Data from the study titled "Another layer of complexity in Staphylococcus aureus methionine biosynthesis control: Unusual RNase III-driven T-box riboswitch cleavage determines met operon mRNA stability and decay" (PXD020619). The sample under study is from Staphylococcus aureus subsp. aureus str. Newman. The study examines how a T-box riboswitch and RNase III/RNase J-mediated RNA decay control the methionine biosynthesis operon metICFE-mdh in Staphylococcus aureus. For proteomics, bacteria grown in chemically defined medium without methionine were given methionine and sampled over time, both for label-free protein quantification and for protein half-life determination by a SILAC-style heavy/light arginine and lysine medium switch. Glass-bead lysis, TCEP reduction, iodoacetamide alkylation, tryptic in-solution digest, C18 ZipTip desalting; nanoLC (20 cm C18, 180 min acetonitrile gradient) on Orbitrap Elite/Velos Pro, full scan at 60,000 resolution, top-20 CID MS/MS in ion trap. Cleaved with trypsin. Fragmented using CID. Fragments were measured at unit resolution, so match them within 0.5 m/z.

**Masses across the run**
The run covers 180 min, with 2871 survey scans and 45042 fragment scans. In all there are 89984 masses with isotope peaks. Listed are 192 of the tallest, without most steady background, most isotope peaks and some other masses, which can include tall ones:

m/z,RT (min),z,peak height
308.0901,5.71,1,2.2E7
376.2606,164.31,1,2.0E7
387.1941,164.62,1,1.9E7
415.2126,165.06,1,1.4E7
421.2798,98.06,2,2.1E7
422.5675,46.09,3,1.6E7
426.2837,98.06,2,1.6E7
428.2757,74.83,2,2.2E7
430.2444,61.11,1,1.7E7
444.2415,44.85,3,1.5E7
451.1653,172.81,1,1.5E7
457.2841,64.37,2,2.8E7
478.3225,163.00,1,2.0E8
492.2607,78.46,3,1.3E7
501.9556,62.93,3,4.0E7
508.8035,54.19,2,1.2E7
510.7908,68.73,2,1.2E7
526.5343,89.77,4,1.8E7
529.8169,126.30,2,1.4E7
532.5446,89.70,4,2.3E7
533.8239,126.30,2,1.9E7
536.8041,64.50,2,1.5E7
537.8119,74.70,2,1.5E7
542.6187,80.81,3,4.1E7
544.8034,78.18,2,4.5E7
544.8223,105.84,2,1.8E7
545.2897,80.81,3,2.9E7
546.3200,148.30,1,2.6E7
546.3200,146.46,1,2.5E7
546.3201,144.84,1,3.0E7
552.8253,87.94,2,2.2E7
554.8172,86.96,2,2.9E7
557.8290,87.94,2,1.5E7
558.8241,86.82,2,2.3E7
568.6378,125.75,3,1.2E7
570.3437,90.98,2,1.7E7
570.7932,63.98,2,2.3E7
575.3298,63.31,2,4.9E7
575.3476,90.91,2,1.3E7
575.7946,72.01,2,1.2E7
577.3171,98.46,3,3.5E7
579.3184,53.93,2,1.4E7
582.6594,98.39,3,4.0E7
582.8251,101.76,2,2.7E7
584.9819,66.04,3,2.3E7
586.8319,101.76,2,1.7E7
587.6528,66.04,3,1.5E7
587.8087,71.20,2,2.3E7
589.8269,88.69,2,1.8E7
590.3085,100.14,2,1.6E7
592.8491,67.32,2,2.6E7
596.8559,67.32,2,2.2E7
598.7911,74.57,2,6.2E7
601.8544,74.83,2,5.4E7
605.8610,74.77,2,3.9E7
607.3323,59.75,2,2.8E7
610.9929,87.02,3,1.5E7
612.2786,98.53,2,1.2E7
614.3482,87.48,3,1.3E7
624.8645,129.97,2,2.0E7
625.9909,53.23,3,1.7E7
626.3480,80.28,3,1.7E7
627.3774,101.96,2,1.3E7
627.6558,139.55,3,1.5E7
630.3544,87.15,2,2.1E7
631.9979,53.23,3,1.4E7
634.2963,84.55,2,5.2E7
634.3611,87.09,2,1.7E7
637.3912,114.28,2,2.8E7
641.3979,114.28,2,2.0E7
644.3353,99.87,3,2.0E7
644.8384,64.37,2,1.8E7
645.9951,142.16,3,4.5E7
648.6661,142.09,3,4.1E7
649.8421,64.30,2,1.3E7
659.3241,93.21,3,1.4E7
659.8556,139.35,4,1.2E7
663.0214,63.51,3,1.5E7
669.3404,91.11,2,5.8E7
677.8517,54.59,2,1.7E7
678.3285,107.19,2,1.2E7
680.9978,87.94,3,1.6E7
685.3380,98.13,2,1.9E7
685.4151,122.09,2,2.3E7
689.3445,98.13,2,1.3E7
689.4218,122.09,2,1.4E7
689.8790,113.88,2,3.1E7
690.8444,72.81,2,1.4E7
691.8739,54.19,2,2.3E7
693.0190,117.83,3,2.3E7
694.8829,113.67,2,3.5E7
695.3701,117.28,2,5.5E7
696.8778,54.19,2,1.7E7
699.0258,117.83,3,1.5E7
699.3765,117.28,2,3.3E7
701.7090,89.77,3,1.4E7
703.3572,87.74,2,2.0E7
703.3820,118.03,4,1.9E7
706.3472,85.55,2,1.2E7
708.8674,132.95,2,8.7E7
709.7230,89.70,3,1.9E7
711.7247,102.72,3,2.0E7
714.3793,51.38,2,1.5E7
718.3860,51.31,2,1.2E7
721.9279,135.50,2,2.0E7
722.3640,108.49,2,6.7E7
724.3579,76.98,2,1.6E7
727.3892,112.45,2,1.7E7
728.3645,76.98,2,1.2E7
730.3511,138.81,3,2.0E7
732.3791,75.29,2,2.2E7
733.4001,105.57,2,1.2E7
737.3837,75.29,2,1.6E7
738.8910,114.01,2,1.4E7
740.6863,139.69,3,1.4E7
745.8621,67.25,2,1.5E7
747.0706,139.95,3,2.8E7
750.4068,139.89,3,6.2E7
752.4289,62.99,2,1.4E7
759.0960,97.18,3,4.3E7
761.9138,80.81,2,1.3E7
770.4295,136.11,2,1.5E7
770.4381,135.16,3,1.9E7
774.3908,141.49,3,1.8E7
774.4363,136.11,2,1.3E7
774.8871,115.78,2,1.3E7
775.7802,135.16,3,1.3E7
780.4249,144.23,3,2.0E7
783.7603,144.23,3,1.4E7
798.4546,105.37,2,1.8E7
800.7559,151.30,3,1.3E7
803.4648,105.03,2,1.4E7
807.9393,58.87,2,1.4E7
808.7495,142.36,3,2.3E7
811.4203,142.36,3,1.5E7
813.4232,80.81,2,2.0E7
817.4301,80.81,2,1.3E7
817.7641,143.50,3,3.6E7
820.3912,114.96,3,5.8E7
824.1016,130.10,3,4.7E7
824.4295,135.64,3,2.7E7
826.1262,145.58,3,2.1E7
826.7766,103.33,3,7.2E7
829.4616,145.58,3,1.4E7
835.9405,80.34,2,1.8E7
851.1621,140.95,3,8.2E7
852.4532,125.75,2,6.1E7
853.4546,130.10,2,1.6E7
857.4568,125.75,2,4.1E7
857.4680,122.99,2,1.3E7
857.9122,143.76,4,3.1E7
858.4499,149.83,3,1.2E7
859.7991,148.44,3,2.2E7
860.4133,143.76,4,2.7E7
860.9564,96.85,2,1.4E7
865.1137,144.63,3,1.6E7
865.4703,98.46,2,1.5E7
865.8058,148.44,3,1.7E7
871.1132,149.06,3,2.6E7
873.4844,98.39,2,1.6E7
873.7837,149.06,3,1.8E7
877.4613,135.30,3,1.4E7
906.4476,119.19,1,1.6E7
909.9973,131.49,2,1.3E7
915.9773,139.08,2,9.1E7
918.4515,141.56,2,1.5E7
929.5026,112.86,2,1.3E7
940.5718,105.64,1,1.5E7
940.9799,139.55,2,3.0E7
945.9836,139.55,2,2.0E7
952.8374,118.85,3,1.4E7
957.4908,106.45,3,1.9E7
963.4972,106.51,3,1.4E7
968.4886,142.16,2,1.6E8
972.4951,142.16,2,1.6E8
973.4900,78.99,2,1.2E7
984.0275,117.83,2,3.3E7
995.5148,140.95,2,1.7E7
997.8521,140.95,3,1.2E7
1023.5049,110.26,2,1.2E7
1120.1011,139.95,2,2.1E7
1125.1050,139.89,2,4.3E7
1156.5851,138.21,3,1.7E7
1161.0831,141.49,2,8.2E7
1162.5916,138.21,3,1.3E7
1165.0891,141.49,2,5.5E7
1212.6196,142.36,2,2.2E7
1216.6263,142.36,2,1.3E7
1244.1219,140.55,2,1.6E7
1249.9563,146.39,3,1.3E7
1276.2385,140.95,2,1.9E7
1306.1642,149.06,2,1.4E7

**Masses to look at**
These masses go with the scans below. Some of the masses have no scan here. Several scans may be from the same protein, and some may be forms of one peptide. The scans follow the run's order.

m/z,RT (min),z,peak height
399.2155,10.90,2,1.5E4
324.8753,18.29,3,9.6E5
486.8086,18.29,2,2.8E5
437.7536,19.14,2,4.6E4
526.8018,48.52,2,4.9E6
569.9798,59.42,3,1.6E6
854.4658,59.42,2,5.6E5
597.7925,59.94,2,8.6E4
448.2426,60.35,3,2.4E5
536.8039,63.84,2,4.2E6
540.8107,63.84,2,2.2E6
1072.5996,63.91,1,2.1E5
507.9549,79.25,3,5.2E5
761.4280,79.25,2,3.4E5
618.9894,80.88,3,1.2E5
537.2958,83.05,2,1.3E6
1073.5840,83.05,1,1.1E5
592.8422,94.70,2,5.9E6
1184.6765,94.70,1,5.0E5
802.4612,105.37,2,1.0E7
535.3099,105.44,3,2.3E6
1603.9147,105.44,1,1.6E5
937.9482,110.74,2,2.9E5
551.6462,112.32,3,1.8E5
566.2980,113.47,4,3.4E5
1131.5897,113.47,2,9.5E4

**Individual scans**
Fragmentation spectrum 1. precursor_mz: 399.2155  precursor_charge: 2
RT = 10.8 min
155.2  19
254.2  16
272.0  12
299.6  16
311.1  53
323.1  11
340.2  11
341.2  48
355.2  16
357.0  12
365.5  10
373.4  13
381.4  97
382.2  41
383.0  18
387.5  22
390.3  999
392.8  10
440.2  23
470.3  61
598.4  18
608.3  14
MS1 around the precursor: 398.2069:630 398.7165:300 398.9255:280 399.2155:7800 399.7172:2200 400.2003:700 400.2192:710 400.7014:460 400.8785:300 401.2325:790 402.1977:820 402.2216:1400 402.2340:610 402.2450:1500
Likeliest peptide: QAQESVK[Label:13C(6)15N(2)], probability 99%
Source protein: Small ribosomal subunit protein uS2 (rpsB, A6QGF6)
Labelled peaks: 390.3 is precursor-H2O^2 | 470.3 is y4 | 311.1 is b3-NH3 | 341.2 is y3 | 440.2 is b4-NH3 | 155.2 is y1 | 254.2 is y2

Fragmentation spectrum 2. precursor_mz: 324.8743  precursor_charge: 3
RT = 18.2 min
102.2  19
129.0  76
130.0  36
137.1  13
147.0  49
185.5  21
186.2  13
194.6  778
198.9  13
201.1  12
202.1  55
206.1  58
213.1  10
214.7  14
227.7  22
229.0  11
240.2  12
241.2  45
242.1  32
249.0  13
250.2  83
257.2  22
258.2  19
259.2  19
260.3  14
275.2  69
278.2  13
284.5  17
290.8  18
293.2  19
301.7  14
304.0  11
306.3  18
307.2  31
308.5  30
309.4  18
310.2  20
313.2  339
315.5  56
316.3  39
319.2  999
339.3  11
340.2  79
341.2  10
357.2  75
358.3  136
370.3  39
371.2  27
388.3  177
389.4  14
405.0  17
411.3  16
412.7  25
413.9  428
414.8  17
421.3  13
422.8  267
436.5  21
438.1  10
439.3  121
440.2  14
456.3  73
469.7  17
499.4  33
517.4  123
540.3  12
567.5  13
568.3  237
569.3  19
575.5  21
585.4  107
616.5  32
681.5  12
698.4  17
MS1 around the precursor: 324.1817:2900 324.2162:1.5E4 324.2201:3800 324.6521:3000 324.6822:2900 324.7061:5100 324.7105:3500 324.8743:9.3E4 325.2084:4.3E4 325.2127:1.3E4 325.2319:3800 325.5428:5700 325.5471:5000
Likeliest peptide: KEVVELKK, probability 99%
Source protein: Small ribosomal subunit protein uS2 (rpsB, A6QGF6)
Labelled peaks: 319.2 is precursor-H2O^3 | 194.6 is y3^2 | 413.9 is b7^2 | 422.8 is y7^2 | 388.3 is y3 | 358.3 is y6^2 | 517.4 is y4 | 439.3 is b4-NH3 | 585.4 is b5 | 250.2 is y4-H2O^2 | 340.2 is b3-NH3 | 357.2 is b3 | 456.3 is b4 | 275.2 is y2 | 147.0 is y1 | 241.2 is b2-NH3 | 370.3 is y3-H2O | 616.5 is y5 | 257.2 is y2-H2O | 389.4 is y3+i | 440.2 is b4-NH3+i

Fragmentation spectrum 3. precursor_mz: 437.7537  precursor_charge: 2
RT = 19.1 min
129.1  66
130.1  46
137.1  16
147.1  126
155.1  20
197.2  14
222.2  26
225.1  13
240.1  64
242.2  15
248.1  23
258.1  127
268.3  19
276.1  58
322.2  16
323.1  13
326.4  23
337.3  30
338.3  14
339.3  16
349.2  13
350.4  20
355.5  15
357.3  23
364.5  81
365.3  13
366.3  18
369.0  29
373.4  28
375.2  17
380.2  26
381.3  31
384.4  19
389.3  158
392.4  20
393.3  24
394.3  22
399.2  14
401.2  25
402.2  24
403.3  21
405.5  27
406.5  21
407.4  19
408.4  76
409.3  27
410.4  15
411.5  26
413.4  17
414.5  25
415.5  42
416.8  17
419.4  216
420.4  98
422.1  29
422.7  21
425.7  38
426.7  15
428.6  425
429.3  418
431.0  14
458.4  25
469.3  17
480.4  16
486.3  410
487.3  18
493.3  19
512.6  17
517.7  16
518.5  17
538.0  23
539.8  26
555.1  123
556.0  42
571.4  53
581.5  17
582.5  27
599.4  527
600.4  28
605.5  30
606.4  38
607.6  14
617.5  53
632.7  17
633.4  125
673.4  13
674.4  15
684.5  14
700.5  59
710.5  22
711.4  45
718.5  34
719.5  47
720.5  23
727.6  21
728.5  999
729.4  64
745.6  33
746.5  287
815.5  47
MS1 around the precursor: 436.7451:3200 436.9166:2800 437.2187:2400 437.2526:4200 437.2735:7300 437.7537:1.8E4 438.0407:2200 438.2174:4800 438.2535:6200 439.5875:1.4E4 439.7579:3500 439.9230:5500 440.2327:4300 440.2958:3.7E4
Likeliest peptide: RISEIEK, probability 98%
Source protein: Small ribosomal subunit protein uS2 (rpsB, A6QGF6)
Labelled peaks: 728.5 is b6 | 599.4 is b5 | 428.6 is precursor-H2O^2 | 486.3 is b4 | 389.3 is y3 | 258.1 is y2-H2O | 147.1 is y1 | 729.4 is b6+i | 276.1 is y2 | 571.4 is a5 | 711.4 is b6-NH3 | 718.5 is y6 | 600.4 is b5+i | 357.3 is b3 | 710.5 is b6-H2O | 487.3 is b4+i

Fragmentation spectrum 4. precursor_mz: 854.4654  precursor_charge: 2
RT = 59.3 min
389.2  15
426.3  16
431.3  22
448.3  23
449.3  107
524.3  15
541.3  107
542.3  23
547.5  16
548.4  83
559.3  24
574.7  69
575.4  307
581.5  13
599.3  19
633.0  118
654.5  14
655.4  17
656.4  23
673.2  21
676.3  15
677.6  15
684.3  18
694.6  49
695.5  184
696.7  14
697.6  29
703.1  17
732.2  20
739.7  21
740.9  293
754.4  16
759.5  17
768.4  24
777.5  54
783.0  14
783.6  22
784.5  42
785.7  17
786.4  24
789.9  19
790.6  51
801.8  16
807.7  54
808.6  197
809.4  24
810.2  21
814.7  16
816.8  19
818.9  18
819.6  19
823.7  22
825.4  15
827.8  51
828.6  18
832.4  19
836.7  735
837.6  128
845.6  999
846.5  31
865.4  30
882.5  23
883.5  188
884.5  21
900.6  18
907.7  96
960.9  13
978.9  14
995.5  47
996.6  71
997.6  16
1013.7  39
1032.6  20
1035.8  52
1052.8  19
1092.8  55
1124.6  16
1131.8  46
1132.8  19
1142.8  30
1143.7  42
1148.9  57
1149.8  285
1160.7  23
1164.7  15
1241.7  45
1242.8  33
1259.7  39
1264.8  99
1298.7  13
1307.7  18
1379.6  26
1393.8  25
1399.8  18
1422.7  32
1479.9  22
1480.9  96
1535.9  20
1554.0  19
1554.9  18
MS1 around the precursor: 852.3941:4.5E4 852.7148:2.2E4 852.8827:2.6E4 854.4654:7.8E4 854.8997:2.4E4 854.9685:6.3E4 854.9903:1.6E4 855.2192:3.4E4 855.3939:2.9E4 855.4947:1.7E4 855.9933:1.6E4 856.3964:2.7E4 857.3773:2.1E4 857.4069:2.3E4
Likeliest peptide: QVSEDGGQVLFVGTK[Label:13C(6)15N(2)]K[Label:13C(6)15N(2)], probability 99%
Source protein: Small ribosomal subunit protein uS2 (rpsB, A6QGF6)
Labelled peaks: 845.6 is precursor-H2O^2 | 575.4 is y11^2 | 740.9 is y14^2 | 1149.8 is y11 | 808.6 is y7 | 883.5 is b9-NH3 | 695.5 is y6 | 633.0 is y12^2 | 449.3 is y4 | 541.3 is b5-H2O | 1264.8 is y12 | 1480.9 is y14 | 907.7 is y8 | 548.4 is y5 | 996.6 is b10-NH3 | 1092.8 is y10 | 1035.8 is y9 | 995.5 is b10-H2O | 1131.8 is y11-H2O | 1241.7 is b12-H2O | 784.5 is b8-NH3 | 1143.7 is b11-NH3 | 1013.7 is b10 | 1259.7 is b12 | 1142.8 is b11-H2O | 697.6 is y13^2 | 1393.8 is y13 | 559.3 is b5 | 809.4 is y7+i | 882.5 is b9-H2O | 656.4 is b7-NH3 | 1160.7 is b11 | 431.3 is y4-H2O | 884.5 is b9-NH3+i | 673.2 is b7 | 785.7 is b8-NH3+i | 997.6 is b10-NH3+i | 696.7 is y6+i

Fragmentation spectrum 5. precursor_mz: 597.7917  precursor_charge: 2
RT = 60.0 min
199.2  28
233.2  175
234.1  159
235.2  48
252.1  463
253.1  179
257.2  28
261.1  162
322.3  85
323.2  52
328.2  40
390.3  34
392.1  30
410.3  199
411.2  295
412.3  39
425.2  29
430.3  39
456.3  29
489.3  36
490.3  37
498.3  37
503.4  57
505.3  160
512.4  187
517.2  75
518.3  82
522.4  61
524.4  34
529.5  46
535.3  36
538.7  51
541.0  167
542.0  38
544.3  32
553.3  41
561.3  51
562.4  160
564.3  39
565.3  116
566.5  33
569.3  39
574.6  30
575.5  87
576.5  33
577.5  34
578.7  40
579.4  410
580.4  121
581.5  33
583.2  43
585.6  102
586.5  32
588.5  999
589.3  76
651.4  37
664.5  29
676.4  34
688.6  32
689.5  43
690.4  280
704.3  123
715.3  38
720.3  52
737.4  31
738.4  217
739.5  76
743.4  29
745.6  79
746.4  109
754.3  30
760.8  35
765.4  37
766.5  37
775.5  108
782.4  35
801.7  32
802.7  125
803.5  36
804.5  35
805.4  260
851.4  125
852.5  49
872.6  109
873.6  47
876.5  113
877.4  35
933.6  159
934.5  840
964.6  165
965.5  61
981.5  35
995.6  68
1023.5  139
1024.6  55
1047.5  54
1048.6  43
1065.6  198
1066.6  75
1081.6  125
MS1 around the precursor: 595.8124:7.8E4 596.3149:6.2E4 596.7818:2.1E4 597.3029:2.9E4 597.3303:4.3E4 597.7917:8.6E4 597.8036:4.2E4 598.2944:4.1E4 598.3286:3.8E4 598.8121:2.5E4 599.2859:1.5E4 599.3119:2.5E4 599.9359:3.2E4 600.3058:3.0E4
Likeliest peptide: IFEDPSTSYK[Label:13C(6)15N(2)], probability 98%
Source protein: Guanylate kinase (gmk, P65219)
Labelled peaks: 588.5 is precursor-H2O^2 | 934.5 is y8 | 690.4 is y6 | 805.4 is y7 | 233.2 is a2 | 261.1 is b2 | 505.3 is b4 | 1081.6 is y9 | 689.5 is b6 | 489.3 is y4-NH3 | 390.3 is b3

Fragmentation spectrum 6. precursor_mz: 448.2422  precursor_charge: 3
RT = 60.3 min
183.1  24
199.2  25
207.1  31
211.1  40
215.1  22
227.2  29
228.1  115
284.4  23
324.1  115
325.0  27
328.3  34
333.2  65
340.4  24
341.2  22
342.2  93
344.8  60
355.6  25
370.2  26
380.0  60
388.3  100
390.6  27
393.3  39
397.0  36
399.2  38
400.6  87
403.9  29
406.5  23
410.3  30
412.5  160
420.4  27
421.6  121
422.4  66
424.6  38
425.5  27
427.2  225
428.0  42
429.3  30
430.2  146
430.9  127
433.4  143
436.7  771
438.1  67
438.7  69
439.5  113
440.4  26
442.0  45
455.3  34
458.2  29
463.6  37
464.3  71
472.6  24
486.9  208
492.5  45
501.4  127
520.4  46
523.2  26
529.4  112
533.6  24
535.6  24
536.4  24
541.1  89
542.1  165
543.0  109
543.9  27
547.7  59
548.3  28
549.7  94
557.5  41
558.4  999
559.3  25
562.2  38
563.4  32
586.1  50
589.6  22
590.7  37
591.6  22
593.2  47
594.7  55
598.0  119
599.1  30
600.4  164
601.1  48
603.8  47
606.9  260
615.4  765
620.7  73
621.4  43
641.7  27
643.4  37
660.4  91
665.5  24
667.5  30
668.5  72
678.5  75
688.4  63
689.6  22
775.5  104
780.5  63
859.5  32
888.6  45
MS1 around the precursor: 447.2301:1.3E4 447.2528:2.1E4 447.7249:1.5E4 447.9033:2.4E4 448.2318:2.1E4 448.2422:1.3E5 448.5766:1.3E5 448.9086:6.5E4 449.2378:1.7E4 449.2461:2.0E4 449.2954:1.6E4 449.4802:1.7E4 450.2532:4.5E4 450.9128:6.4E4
Likeliest peptide: LNNIISFEQHK, probability 99%
Source protein: Demethylmenaquinone methyltransferase (menG, A6QH20)
Labelled peaks: 558.4 is y9^2 | 615.4 is y10^2 | 412.5 is y3 | 501.4 is y8^2 | 228.1 is b2 | 324.1 is b3-H2O | 775.5 is y6 | 388.3 is y6^2 | 342.2 is b3 | 541.1 is y4 | 688.4 is y5 | 888.6 is y7 | 455.3 is b4 | 689.6 is y5+i

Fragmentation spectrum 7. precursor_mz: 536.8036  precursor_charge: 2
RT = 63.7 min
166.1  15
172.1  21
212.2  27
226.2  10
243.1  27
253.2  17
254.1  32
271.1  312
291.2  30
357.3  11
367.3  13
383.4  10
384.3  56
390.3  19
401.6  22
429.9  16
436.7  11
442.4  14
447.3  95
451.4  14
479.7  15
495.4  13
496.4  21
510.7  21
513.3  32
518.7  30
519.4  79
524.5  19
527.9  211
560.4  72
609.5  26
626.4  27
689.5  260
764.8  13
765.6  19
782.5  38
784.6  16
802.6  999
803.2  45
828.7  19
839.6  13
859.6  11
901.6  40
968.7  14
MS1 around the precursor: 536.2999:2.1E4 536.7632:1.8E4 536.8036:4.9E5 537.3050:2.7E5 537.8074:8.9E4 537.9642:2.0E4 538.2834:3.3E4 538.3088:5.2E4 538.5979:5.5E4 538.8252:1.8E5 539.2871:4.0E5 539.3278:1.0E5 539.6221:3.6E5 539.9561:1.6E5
Likeliest peptide: NGVIELGVGSK, probability 99%
Source protein: Large ribosomal subunit protein bL25 (rplY, Q99WA2)
Labelled peaks: 802.6 is y8 | 271.1 is b3 | 689.5 is y7 | 527.9 is precursor-H2O^2 | 447.3 is y5 | 560.4 is y6 | 384.3 is b4 | 901.6 is y9 | 782.5 is b8 | 254.1 is b3-NH3 | 513.3 is b5 | 291.2 is y3 | 626.4 is b6 | 243.1 is a3 | 609.5 is b6-NH3 | 172.1 is b2 | 496.4 is b5-NH3 | 390.3 is y4

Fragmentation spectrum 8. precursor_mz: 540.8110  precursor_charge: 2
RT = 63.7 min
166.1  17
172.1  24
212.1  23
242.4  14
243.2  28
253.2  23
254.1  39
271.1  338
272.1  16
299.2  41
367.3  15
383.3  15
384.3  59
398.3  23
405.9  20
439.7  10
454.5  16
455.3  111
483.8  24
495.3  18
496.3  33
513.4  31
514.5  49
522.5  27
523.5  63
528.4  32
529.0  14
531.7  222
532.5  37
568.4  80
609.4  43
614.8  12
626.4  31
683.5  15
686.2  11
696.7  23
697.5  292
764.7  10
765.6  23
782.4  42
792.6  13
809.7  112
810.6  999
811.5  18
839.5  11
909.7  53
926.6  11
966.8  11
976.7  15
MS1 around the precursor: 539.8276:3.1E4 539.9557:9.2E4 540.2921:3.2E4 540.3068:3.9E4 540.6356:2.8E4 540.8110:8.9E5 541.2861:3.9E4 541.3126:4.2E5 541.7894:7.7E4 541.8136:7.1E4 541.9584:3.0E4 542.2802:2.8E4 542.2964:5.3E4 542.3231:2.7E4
Compared with scan 7, the neutral mass is about 8.01 Da heavier. Recurring here: that scan's b2, b3, b4, b5, b6 and b8. Moved by the same mass: scan 7's y3 to 299.2, y4 to 398.3, y5 to 455.3, y6 to 568.4, y7 to 697.5.
Likeliest peptide: NGVIELGVGSK[Label:13C(6)15N(2)], probability 99%
Source protein: Large ribosomal subunit protein bL25 (rplY, Q99WA2)
Labelled peaks: 810.6 is y8 | 271.1 is b3 | 697.5 is y7 | 531.7 is precursor-H2O^2 | 455.3 is y5 | 568.4 is y6 | 384.3 is b4 | 909.7 is y9 | 609.4 is b6-NH3 | 782.4 is b8 | 299.2 is y3 | 254.1 is b3-NH3 | 496.3 is b5-NH3 | 513.4 is b5 | 626.4 is b6 | 243.2 is a3 | 483.8 is y10^2 | 172.1 is b2 | 398.3 is y4 | 765.6 is b8-NH3 | 253.2 is b3-H2O | 839.5 is b9

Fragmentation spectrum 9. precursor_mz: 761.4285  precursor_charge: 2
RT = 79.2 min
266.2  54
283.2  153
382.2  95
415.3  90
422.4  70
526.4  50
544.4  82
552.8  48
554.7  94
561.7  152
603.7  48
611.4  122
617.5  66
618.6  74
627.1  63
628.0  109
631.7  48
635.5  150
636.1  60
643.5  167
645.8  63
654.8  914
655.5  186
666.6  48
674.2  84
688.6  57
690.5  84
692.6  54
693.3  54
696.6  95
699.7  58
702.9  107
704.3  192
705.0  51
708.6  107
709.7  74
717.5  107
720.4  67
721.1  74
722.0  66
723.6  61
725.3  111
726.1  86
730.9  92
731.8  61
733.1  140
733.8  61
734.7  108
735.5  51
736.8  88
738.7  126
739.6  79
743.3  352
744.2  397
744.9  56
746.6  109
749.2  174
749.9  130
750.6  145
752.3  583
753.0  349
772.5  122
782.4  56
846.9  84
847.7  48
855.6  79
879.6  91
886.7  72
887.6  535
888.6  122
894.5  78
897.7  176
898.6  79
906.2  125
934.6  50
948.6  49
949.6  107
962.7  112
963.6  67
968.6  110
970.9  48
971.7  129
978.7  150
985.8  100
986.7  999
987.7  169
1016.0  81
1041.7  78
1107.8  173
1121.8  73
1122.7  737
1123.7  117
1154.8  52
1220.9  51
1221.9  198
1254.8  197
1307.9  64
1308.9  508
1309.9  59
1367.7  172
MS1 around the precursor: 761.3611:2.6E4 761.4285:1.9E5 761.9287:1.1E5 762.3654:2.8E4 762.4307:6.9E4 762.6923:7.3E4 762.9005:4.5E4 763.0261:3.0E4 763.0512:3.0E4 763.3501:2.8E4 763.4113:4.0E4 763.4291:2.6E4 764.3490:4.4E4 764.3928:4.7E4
Likeliest peptide: NVSVK[Label:13C(6)15N(2)]VDEVEFIK[Label:13C(6)15N(2)], probability 99%
Source protein: Large ribosomal subunit protein bL25 (rplY, Q99WA2)
Labelled peaks: 986.7 is y8 | 654.8 is y11^2 | 1122.7 is y9 | 752.3 is precursor-H2O^2 | 887.6 is y7 | 1308.9 is y11 | 1221.9 is y10 | 1254.8 is b11 | 1107.8 is b10 | 1367.7 is b12 | 987.7 is y8+i | 643.5 is y5 | 283.2 is b3-H2O | 635.5 is b6 | 978.7 is b9 | 750.6 is b7 | 888.6 is y7+i | 772.5 is y6 | 611.4 is y10^2 | 1123.7 is y9+i | 968.6 is y8-H2O | 628.0 is b11^2 | 879.6 is b8 | 415.3 is y3 | 544.4 is y4 | 618.6 is b6-NH3 | 617.5 is b6-H2O | 1309.9 is y11+i | 526.4 is y4-H2O

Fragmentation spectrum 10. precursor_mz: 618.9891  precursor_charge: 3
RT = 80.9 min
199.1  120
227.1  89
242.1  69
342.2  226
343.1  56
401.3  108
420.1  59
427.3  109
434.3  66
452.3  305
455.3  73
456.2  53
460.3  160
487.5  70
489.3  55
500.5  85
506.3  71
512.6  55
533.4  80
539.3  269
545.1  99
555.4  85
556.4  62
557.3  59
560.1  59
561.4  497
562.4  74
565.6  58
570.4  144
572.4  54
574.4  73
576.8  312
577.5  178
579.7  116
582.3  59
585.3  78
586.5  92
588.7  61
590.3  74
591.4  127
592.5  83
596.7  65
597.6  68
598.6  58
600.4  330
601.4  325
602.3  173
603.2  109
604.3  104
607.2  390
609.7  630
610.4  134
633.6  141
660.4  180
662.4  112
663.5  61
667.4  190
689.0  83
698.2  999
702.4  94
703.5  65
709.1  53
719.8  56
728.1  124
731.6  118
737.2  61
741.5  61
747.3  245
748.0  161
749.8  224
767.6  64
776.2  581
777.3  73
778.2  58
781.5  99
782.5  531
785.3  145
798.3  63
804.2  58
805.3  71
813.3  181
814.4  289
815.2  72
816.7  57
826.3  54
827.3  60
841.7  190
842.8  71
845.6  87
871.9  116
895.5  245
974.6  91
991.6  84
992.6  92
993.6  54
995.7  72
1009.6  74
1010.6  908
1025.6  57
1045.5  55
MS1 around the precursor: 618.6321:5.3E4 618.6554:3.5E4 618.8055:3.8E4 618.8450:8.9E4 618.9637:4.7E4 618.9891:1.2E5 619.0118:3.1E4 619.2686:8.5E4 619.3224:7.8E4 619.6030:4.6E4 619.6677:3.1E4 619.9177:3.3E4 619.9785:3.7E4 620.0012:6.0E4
Likeliest peptide: no reliable match

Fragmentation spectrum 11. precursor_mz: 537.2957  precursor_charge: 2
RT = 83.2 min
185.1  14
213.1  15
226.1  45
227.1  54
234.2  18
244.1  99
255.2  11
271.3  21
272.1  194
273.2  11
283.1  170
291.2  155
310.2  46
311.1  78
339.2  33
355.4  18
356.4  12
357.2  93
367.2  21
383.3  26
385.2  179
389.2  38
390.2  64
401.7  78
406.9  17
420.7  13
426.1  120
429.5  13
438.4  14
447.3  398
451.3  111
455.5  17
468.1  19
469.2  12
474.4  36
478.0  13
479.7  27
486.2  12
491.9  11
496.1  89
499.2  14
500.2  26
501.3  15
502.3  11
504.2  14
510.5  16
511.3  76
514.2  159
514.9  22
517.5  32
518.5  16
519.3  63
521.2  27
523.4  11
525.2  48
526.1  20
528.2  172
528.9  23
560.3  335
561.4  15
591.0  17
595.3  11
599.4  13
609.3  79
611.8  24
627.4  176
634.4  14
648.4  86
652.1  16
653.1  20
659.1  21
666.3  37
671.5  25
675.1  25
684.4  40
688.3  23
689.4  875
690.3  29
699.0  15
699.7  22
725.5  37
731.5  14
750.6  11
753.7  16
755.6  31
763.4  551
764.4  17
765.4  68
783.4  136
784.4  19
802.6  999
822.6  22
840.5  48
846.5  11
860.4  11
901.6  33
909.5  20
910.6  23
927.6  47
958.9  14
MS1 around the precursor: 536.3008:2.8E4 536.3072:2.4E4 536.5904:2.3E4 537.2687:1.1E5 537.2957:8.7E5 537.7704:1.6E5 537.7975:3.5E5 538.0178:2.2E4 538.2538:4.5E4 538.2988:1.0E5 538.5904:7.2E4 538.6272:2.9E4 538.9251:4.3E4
Relative to scan 7, the neutral mass is about 0.98 Da heavier. The peaks in common include scan 7's y3, y4, y5, y6, y7, y8 and y9.
Likeliest peptide: N[Deamidated]GVIELGVGSK, probability 99%
Source protein: Large ribosomal subunit protein bL25 (rplY, Q99WA2)
Labelled peaks: 802.6 is y8 | 689.4 is y7 | 447.3 is y5 | 560.3 is y6 | 272.1 is b3 | 385.2 is b4 | 627.4 is b6 | 528.2 is precursor-H2O^2 | 514.2 is b5 | 291.2 is y3 | 783.4 is b8 | 451.3 is y9^2 | 244.1 is a3 | 357.2 is a4 | 496.1 is b5-H2O | 609.3 is b6-H2O | 765.4 is b8-H2O | 390.2 is y4 | 840.5 is b9 | 927.6 is b10 | 684.4 is b7 | 666.3 is b7-H2O | 901.6 is y9 | 690.3 is y7+i | 367.2 is b4-H2O | 909.5 is b10-H2O | 561.4 is y6+i

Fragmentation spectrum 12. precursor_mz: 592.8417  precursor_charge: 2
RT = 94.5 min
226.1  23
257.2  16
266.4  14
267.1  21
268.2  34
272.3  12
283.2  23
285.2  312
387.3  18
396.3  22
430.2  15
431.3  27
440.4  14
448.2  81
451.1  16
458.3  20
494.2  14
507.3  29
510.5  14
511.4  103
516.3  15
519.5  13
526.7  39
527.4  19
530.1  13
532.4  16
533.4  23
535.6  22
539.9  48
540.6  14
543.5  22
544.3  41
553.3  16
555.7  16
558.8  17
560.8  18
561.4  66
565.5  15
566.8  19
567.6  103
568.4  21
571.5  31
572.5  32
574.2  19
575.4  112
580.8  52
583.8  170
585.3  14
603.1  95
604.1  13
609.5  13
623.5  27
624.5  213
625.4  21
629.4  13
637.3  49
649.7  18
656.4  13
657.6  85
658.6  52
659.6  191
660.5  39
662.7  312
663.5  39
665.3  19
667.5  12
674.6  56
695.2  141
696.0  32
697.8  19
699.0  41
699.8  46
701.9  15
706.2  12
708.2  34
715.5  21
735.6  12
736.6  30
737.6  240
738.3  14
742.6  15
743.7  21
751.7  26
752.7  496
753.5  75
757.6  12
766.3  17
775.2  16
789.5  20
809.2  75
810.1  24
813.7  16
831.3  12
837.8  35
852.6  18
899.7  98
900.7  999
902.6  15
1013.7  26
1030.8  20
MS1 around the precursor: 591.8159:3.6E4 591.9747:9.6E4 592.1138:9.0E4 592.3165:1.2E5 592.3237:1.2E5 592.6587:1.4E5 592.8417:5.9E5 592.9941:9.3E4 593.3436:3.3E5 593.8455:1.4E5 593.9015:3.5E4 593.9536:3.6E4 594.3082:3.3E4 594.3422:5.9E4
Likeliest peptide: NGIYIIDLQK[Label:13C(6)15N(2)], probability 99%
Source protein: Small ribosomal subunit protein uS2 (rpsB, A6QGF6)
Labelled peaks: 900.7 is y7 | 285.2 is b3 | 737.6 is y6 | 624.5 is y5 | 583.8 is precursor-H2O^2 | 511.4 is y4 | 657.6 is b6-NH3 | 448.2 is b4 | 561.4 is b5 | 674.6 is b6 | 544.3 is b5-NH3 | 268.2 is b3-NH3 | 431.3 is b4-NH3 | 1013.7 is y8 | 533.4 is a5 | 283.2 is y2 | 543.5 is b5-H2O | 396.3 is y3 | 625.4 is y5+i | 789.5 is b7

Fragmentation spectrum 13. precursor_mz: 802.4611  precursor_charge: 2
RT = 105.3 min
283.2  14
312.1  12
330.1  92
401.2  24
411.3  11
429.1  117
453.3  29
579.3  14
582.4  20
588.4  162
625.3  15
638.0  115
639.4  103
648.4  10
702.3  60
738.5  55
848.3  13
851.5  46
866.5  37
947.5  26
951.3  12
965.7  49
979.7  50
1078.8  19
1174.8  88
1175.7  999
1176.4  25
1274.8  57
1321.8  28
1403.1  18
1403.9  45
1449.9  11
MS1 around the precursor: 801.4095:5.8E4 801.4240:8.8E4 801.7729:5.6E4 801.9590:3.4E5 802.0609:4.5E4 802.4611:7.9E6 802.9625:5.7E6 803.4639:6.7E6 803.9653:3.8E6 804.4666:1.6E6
Likeliest peptide: TVEVPVQLVGEAVGAK[Label:13C(6)15N(2)], probability 99%
Source protein: Large ribosomal subunit protein bL25 (rplY, Q99WA2)
Labelled peaks: 1175.7 is y12 | 588.4 is y12^2 | 429.1 is b4 | 638.0 is y13^2 | 639.4 is y7 | 330.1 is b3 | 1274.8 is y13 | 738.5 is y8 | 979.7 is y10 | 965.7 is b9 | 851.5 is y9 | 1403.9 is y14 | 866.5 is b8 | 453.3 is y5 | 1321.8 is b13 | 947.5 is b9-H2O | 401.2 is a4 | 582.4 is y6 | 283.2 is y3 | 1449.9 is b15 | 411.3 is b4-H2O

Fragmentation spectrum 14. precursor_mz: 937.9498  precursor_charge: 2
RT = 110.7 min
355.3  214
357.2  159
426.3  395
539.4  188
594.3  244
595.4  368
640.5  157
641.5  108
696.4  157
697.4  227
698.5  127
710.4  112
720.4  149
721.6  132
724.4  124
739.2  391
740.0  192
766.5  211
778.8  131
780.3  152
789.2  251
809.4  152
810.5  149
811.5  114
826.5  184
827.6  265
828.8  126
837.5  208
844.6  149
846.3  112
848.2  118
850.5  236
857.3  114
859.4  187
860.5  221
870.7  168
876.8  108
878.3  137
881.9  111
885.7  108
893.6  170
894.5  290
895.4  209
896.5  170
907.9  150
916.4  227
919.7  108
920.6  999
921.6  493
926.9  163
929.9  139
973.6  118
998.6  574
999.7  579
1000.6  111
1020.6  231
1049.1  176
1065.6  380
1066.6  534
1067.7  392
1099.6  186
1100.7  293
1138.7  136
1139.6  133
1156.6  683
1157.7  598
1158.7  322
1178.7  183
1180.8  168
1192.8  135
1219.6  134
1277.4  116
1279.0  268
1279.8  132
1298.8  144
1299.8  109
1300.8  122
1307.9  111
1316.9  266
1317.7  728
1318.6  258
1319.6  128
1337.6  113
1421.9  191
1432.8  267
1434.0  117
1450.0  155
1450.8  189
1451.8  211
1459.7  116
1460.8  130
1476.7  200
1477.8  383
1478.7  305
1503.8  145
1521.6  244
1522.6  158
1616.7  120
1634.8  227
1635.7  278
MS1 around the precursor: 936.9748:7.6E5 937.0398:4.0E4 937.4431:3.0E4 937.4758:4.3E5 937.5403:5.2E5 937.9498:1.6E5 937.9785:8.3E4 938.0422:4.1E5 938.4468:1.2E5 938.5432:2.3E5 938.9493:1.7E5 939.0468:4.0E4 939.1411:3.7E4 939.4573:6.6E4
Likeliest peptide: ALDVC[Carbamidomethyl]C[Carbamidomethyl]GTGDWTIALSK[Label:13C(6)15N(2)], probability 99%
Source protein: Demethylmenaquinone methyltransferase (menG, A6QH20)
Labelled peaks: 1156.6 is y11 | 1157.7 is y11+i | 998.6 is y9 | 426.3 is y4 | 739.2 is y13^2 | 916.4 is b9-H2O | 355.3 is y3 | 1476.7 is y13 | 539.4 is y5 | 859.4 is b8-H2O | 1099.6 is y10 | 826.5 is y7 | 640.5 is y6 | 1460.8 is y13-NH3+i | 1459.7 is y13-NH3

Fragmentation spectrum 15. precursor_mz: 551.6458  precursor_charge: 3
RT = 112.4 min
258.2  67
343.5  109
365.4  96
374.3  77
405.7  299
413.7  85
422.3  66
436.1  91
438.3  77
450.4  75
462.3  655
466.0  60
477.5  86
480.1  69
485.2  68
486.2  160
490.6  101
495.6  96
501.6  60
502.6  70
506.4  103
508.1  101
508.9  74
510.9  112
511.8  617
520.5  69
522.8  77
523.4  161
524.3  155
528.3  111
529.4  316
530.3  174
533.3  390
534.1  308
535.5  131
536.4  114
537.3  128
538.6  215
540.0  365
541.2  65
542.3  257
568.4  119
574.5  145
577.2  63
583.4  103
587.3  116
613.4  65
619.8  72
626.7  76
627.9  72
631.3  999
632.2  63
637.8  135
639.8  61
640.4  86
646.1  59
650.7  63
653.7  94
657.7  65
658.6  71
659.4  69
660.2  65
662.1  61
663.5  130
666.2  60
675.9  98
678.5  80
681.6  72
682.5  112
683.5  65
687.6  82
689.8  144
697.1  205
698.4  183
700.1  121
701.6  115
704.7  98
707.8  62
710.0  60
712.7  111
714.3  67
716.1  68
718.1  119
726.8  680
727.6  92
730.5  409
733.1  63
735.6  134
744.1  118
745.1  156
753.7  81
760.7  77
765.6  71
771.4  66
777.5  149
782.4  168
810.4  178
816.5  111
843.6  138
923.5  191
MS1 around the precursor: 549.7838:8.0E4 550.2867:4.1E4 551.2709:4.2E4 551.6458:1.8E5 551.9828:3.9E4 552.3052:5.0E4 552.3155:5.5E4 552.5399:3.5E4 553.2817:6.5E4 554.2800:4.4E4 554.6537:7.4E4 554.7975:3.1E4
Likeliest peptide: [Carbamidomethyl]-TVEVPVQLVGEAVGAK, probability 60%; other, probability 40%
Source protein: Large ribosomal subunit protein bL25 (rplY, Q99WA2), if the peptide is right
Labelled peaks: 631.3 is y7 | 462.3 is b8^2 | 511.8 is b9^2 | 730.5 is y8 | 923.5 is b8 | 698.4 is y14^2 | 810.4 is b7 | 574.5 is y6 | 843.6 is y9 | 682.5 is b6 | 583.4 is b5 | 640.4 is b12^2 | 374.3 is y4 | 422.3 is y9^2 | 683.5 is b6+i | 632.2 is y7+i

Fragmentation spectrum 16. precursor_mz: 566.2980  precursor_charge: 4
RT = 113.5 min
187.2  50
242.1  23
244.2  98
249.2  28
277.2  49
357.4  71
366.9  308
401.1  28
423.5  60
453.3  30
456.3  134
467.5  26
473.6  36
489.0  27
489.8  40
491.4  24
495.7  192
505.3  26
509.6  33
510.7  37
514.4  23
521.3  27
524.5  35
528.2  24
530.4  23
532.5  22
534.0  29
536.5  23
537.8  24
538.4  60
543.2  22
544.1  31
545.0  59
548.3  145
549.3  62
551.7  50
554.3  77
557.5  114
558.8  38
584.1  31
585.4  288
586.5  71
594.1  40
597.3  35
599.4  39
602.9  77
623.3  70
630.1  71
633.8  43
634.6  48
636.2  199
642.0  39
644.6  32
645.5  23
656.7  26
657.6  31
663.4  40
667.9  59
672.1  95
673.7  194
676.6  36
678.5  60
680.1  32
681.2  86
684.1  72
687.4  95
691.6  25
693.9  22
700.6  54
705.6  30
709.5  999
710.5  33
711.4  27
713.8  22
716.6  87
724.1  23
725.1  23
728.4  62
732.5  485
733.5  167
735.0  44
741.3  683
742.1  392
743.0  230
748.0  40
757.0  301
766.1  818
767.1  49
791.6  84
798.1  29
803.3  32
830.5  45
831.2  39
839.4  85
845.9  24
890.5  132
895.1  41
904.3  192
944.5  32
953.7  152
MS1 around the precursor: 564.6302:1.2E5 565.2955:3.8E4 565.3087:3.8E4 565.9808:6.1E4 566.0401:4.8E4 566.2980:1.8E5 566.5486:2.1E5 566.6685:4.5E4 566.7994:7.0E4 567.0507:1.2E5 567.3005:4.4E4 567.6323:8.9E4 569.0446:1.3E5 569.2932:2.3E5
Likeliest peptide: RISEIEKMEEDGLFEVLPK, probability 99%
Source protein: Small ribosomal subunit protein uS2 (rpsB, A6QGF6)
Labelled peaks: 709.5 is b12^2 | 766.1 is b13^2 | 732.5 is y6 | 366.9 is y6^2 | 757.0 is b13-H2O^2 | 585.4 is y5 | 636.2 is y16^3 or b16^3 | 673.7 is b17^3 | 904.3 is b15^2 | 733.5 is y6+i | 953.7 is y16^2 or b16^2 | 456.3 is y4 | 244.2 is y2 | 672.1 is b11-H2O^2 | 681.2 is b11^2 | 839.4 is b14^2 or b7-NH3 | 586.5 is y5+i | 728.4 is b6 | 599.4 is b5

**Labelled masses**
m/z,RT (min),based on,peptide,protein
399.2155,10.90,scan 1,QAQESVK[Label:13C(6)15N(2)],rpsB
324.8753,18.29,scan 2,KEVVELKK,rpsB
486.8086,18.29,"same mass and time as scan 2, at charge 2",KEVVELKK,rpsB
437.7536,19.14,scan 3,RISEIEK,rpsB
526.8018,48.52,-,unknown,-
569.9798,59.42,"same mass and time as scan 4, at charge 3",QVSEDGGQVLFVGTK[Label:13C(6)15N(2)]K[Label:13C(6)15N(2)],rpsB
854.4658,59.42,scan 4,QVSEDGGQVLFVGTK[Label:13C(6)15N(2)]K[Label:13C(6)15N(2)],rpsB
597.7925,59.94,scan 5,IFEDPSTSYK[Label:13C(6)15N(2)],gmk
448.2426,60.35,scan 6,LNNIISFEQHK,menG
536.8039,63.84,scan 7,NGVIELGVGSK,rplY
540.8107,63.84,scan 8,NGVIELGVGSK[Label:13C(6)15N(2)],rplY
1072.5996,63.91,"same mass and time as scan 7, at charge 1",NGVIELGVGSK,rplY
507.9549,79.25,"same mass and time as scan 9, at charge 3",NVSVK[Label:13C(6)15N(2)]VDEVEFIK[Label:13C(6)15N(2)],rplY
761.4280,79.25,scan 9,NVSVK[Label:13C(6)15N(2)]VDEVEFIK[Label:13C(6)15N(2)],rplY
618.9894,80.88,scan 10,unknown,-
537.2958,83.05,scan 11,N[Deamidated]GVIELGVGSK,rplY
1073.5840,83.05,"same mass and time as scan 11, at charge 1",N[Deamidated]GVIELGVGSK,rplY
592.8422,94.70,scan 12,NGIYIIDLQK[Label:13C(6)15N(2)],rpsB
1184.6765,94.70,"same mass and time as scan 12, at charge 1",NGIYIIDLQK[Label:13C(6)15N(2)],rpsB
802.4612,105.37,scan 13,TVEVPVQLVGEAVGAK[Label:13C(6)15N(2)],rplY
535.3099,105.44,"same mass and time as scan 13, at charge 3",TVEVPVQLVGEAVGAK[Label:13C(6)15N(2)],rplY
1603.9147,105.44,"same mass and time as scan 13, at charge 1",TVEVPVQLVGEAVGAK[Label:13C(6)15N(2)],rplY
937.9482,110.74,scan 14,ALDVC[Carbamidomethyl]C[Carbamidomethyl]GTGDWTIALSK[Label:13C(6)15N(2)],menG
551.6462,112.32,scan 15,[Carbamidomethyl]-TVEVPVQLVGEAVGAK (uncertain),"rplY, if the peptide is right"
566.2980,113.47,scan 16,RISEIEKMEEDGLFEVLPK,rpsB
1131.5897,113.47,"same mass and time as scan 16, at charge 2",RISEIEKMEEDGLFEVLPK,rpsB

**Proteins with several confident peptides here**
- Scans 1, 2, 3, 4, 12 and 16: 6 peptides of Small ribosomal subunit protein uS2 (rpsB, A6QGF6). These scans cover residues 36-45, 59-81 and 113-139 of its 255 residues.
- Scans 6 and 14: 2 peptides of Demethylmenaquinone methyltransferase (menG, A6QH20). These scans cover residues 25-35 and 53-69 of its 241 residues.
- Scans 7, 8, 9, 11 and 13: 3 peptides of Large ribosomal subunit protein bL25 (rplY, Q99WA2). These scans cover residues 38-50, 58-68 and 101-116 of its 217 residues. Scan 15 may belong here too.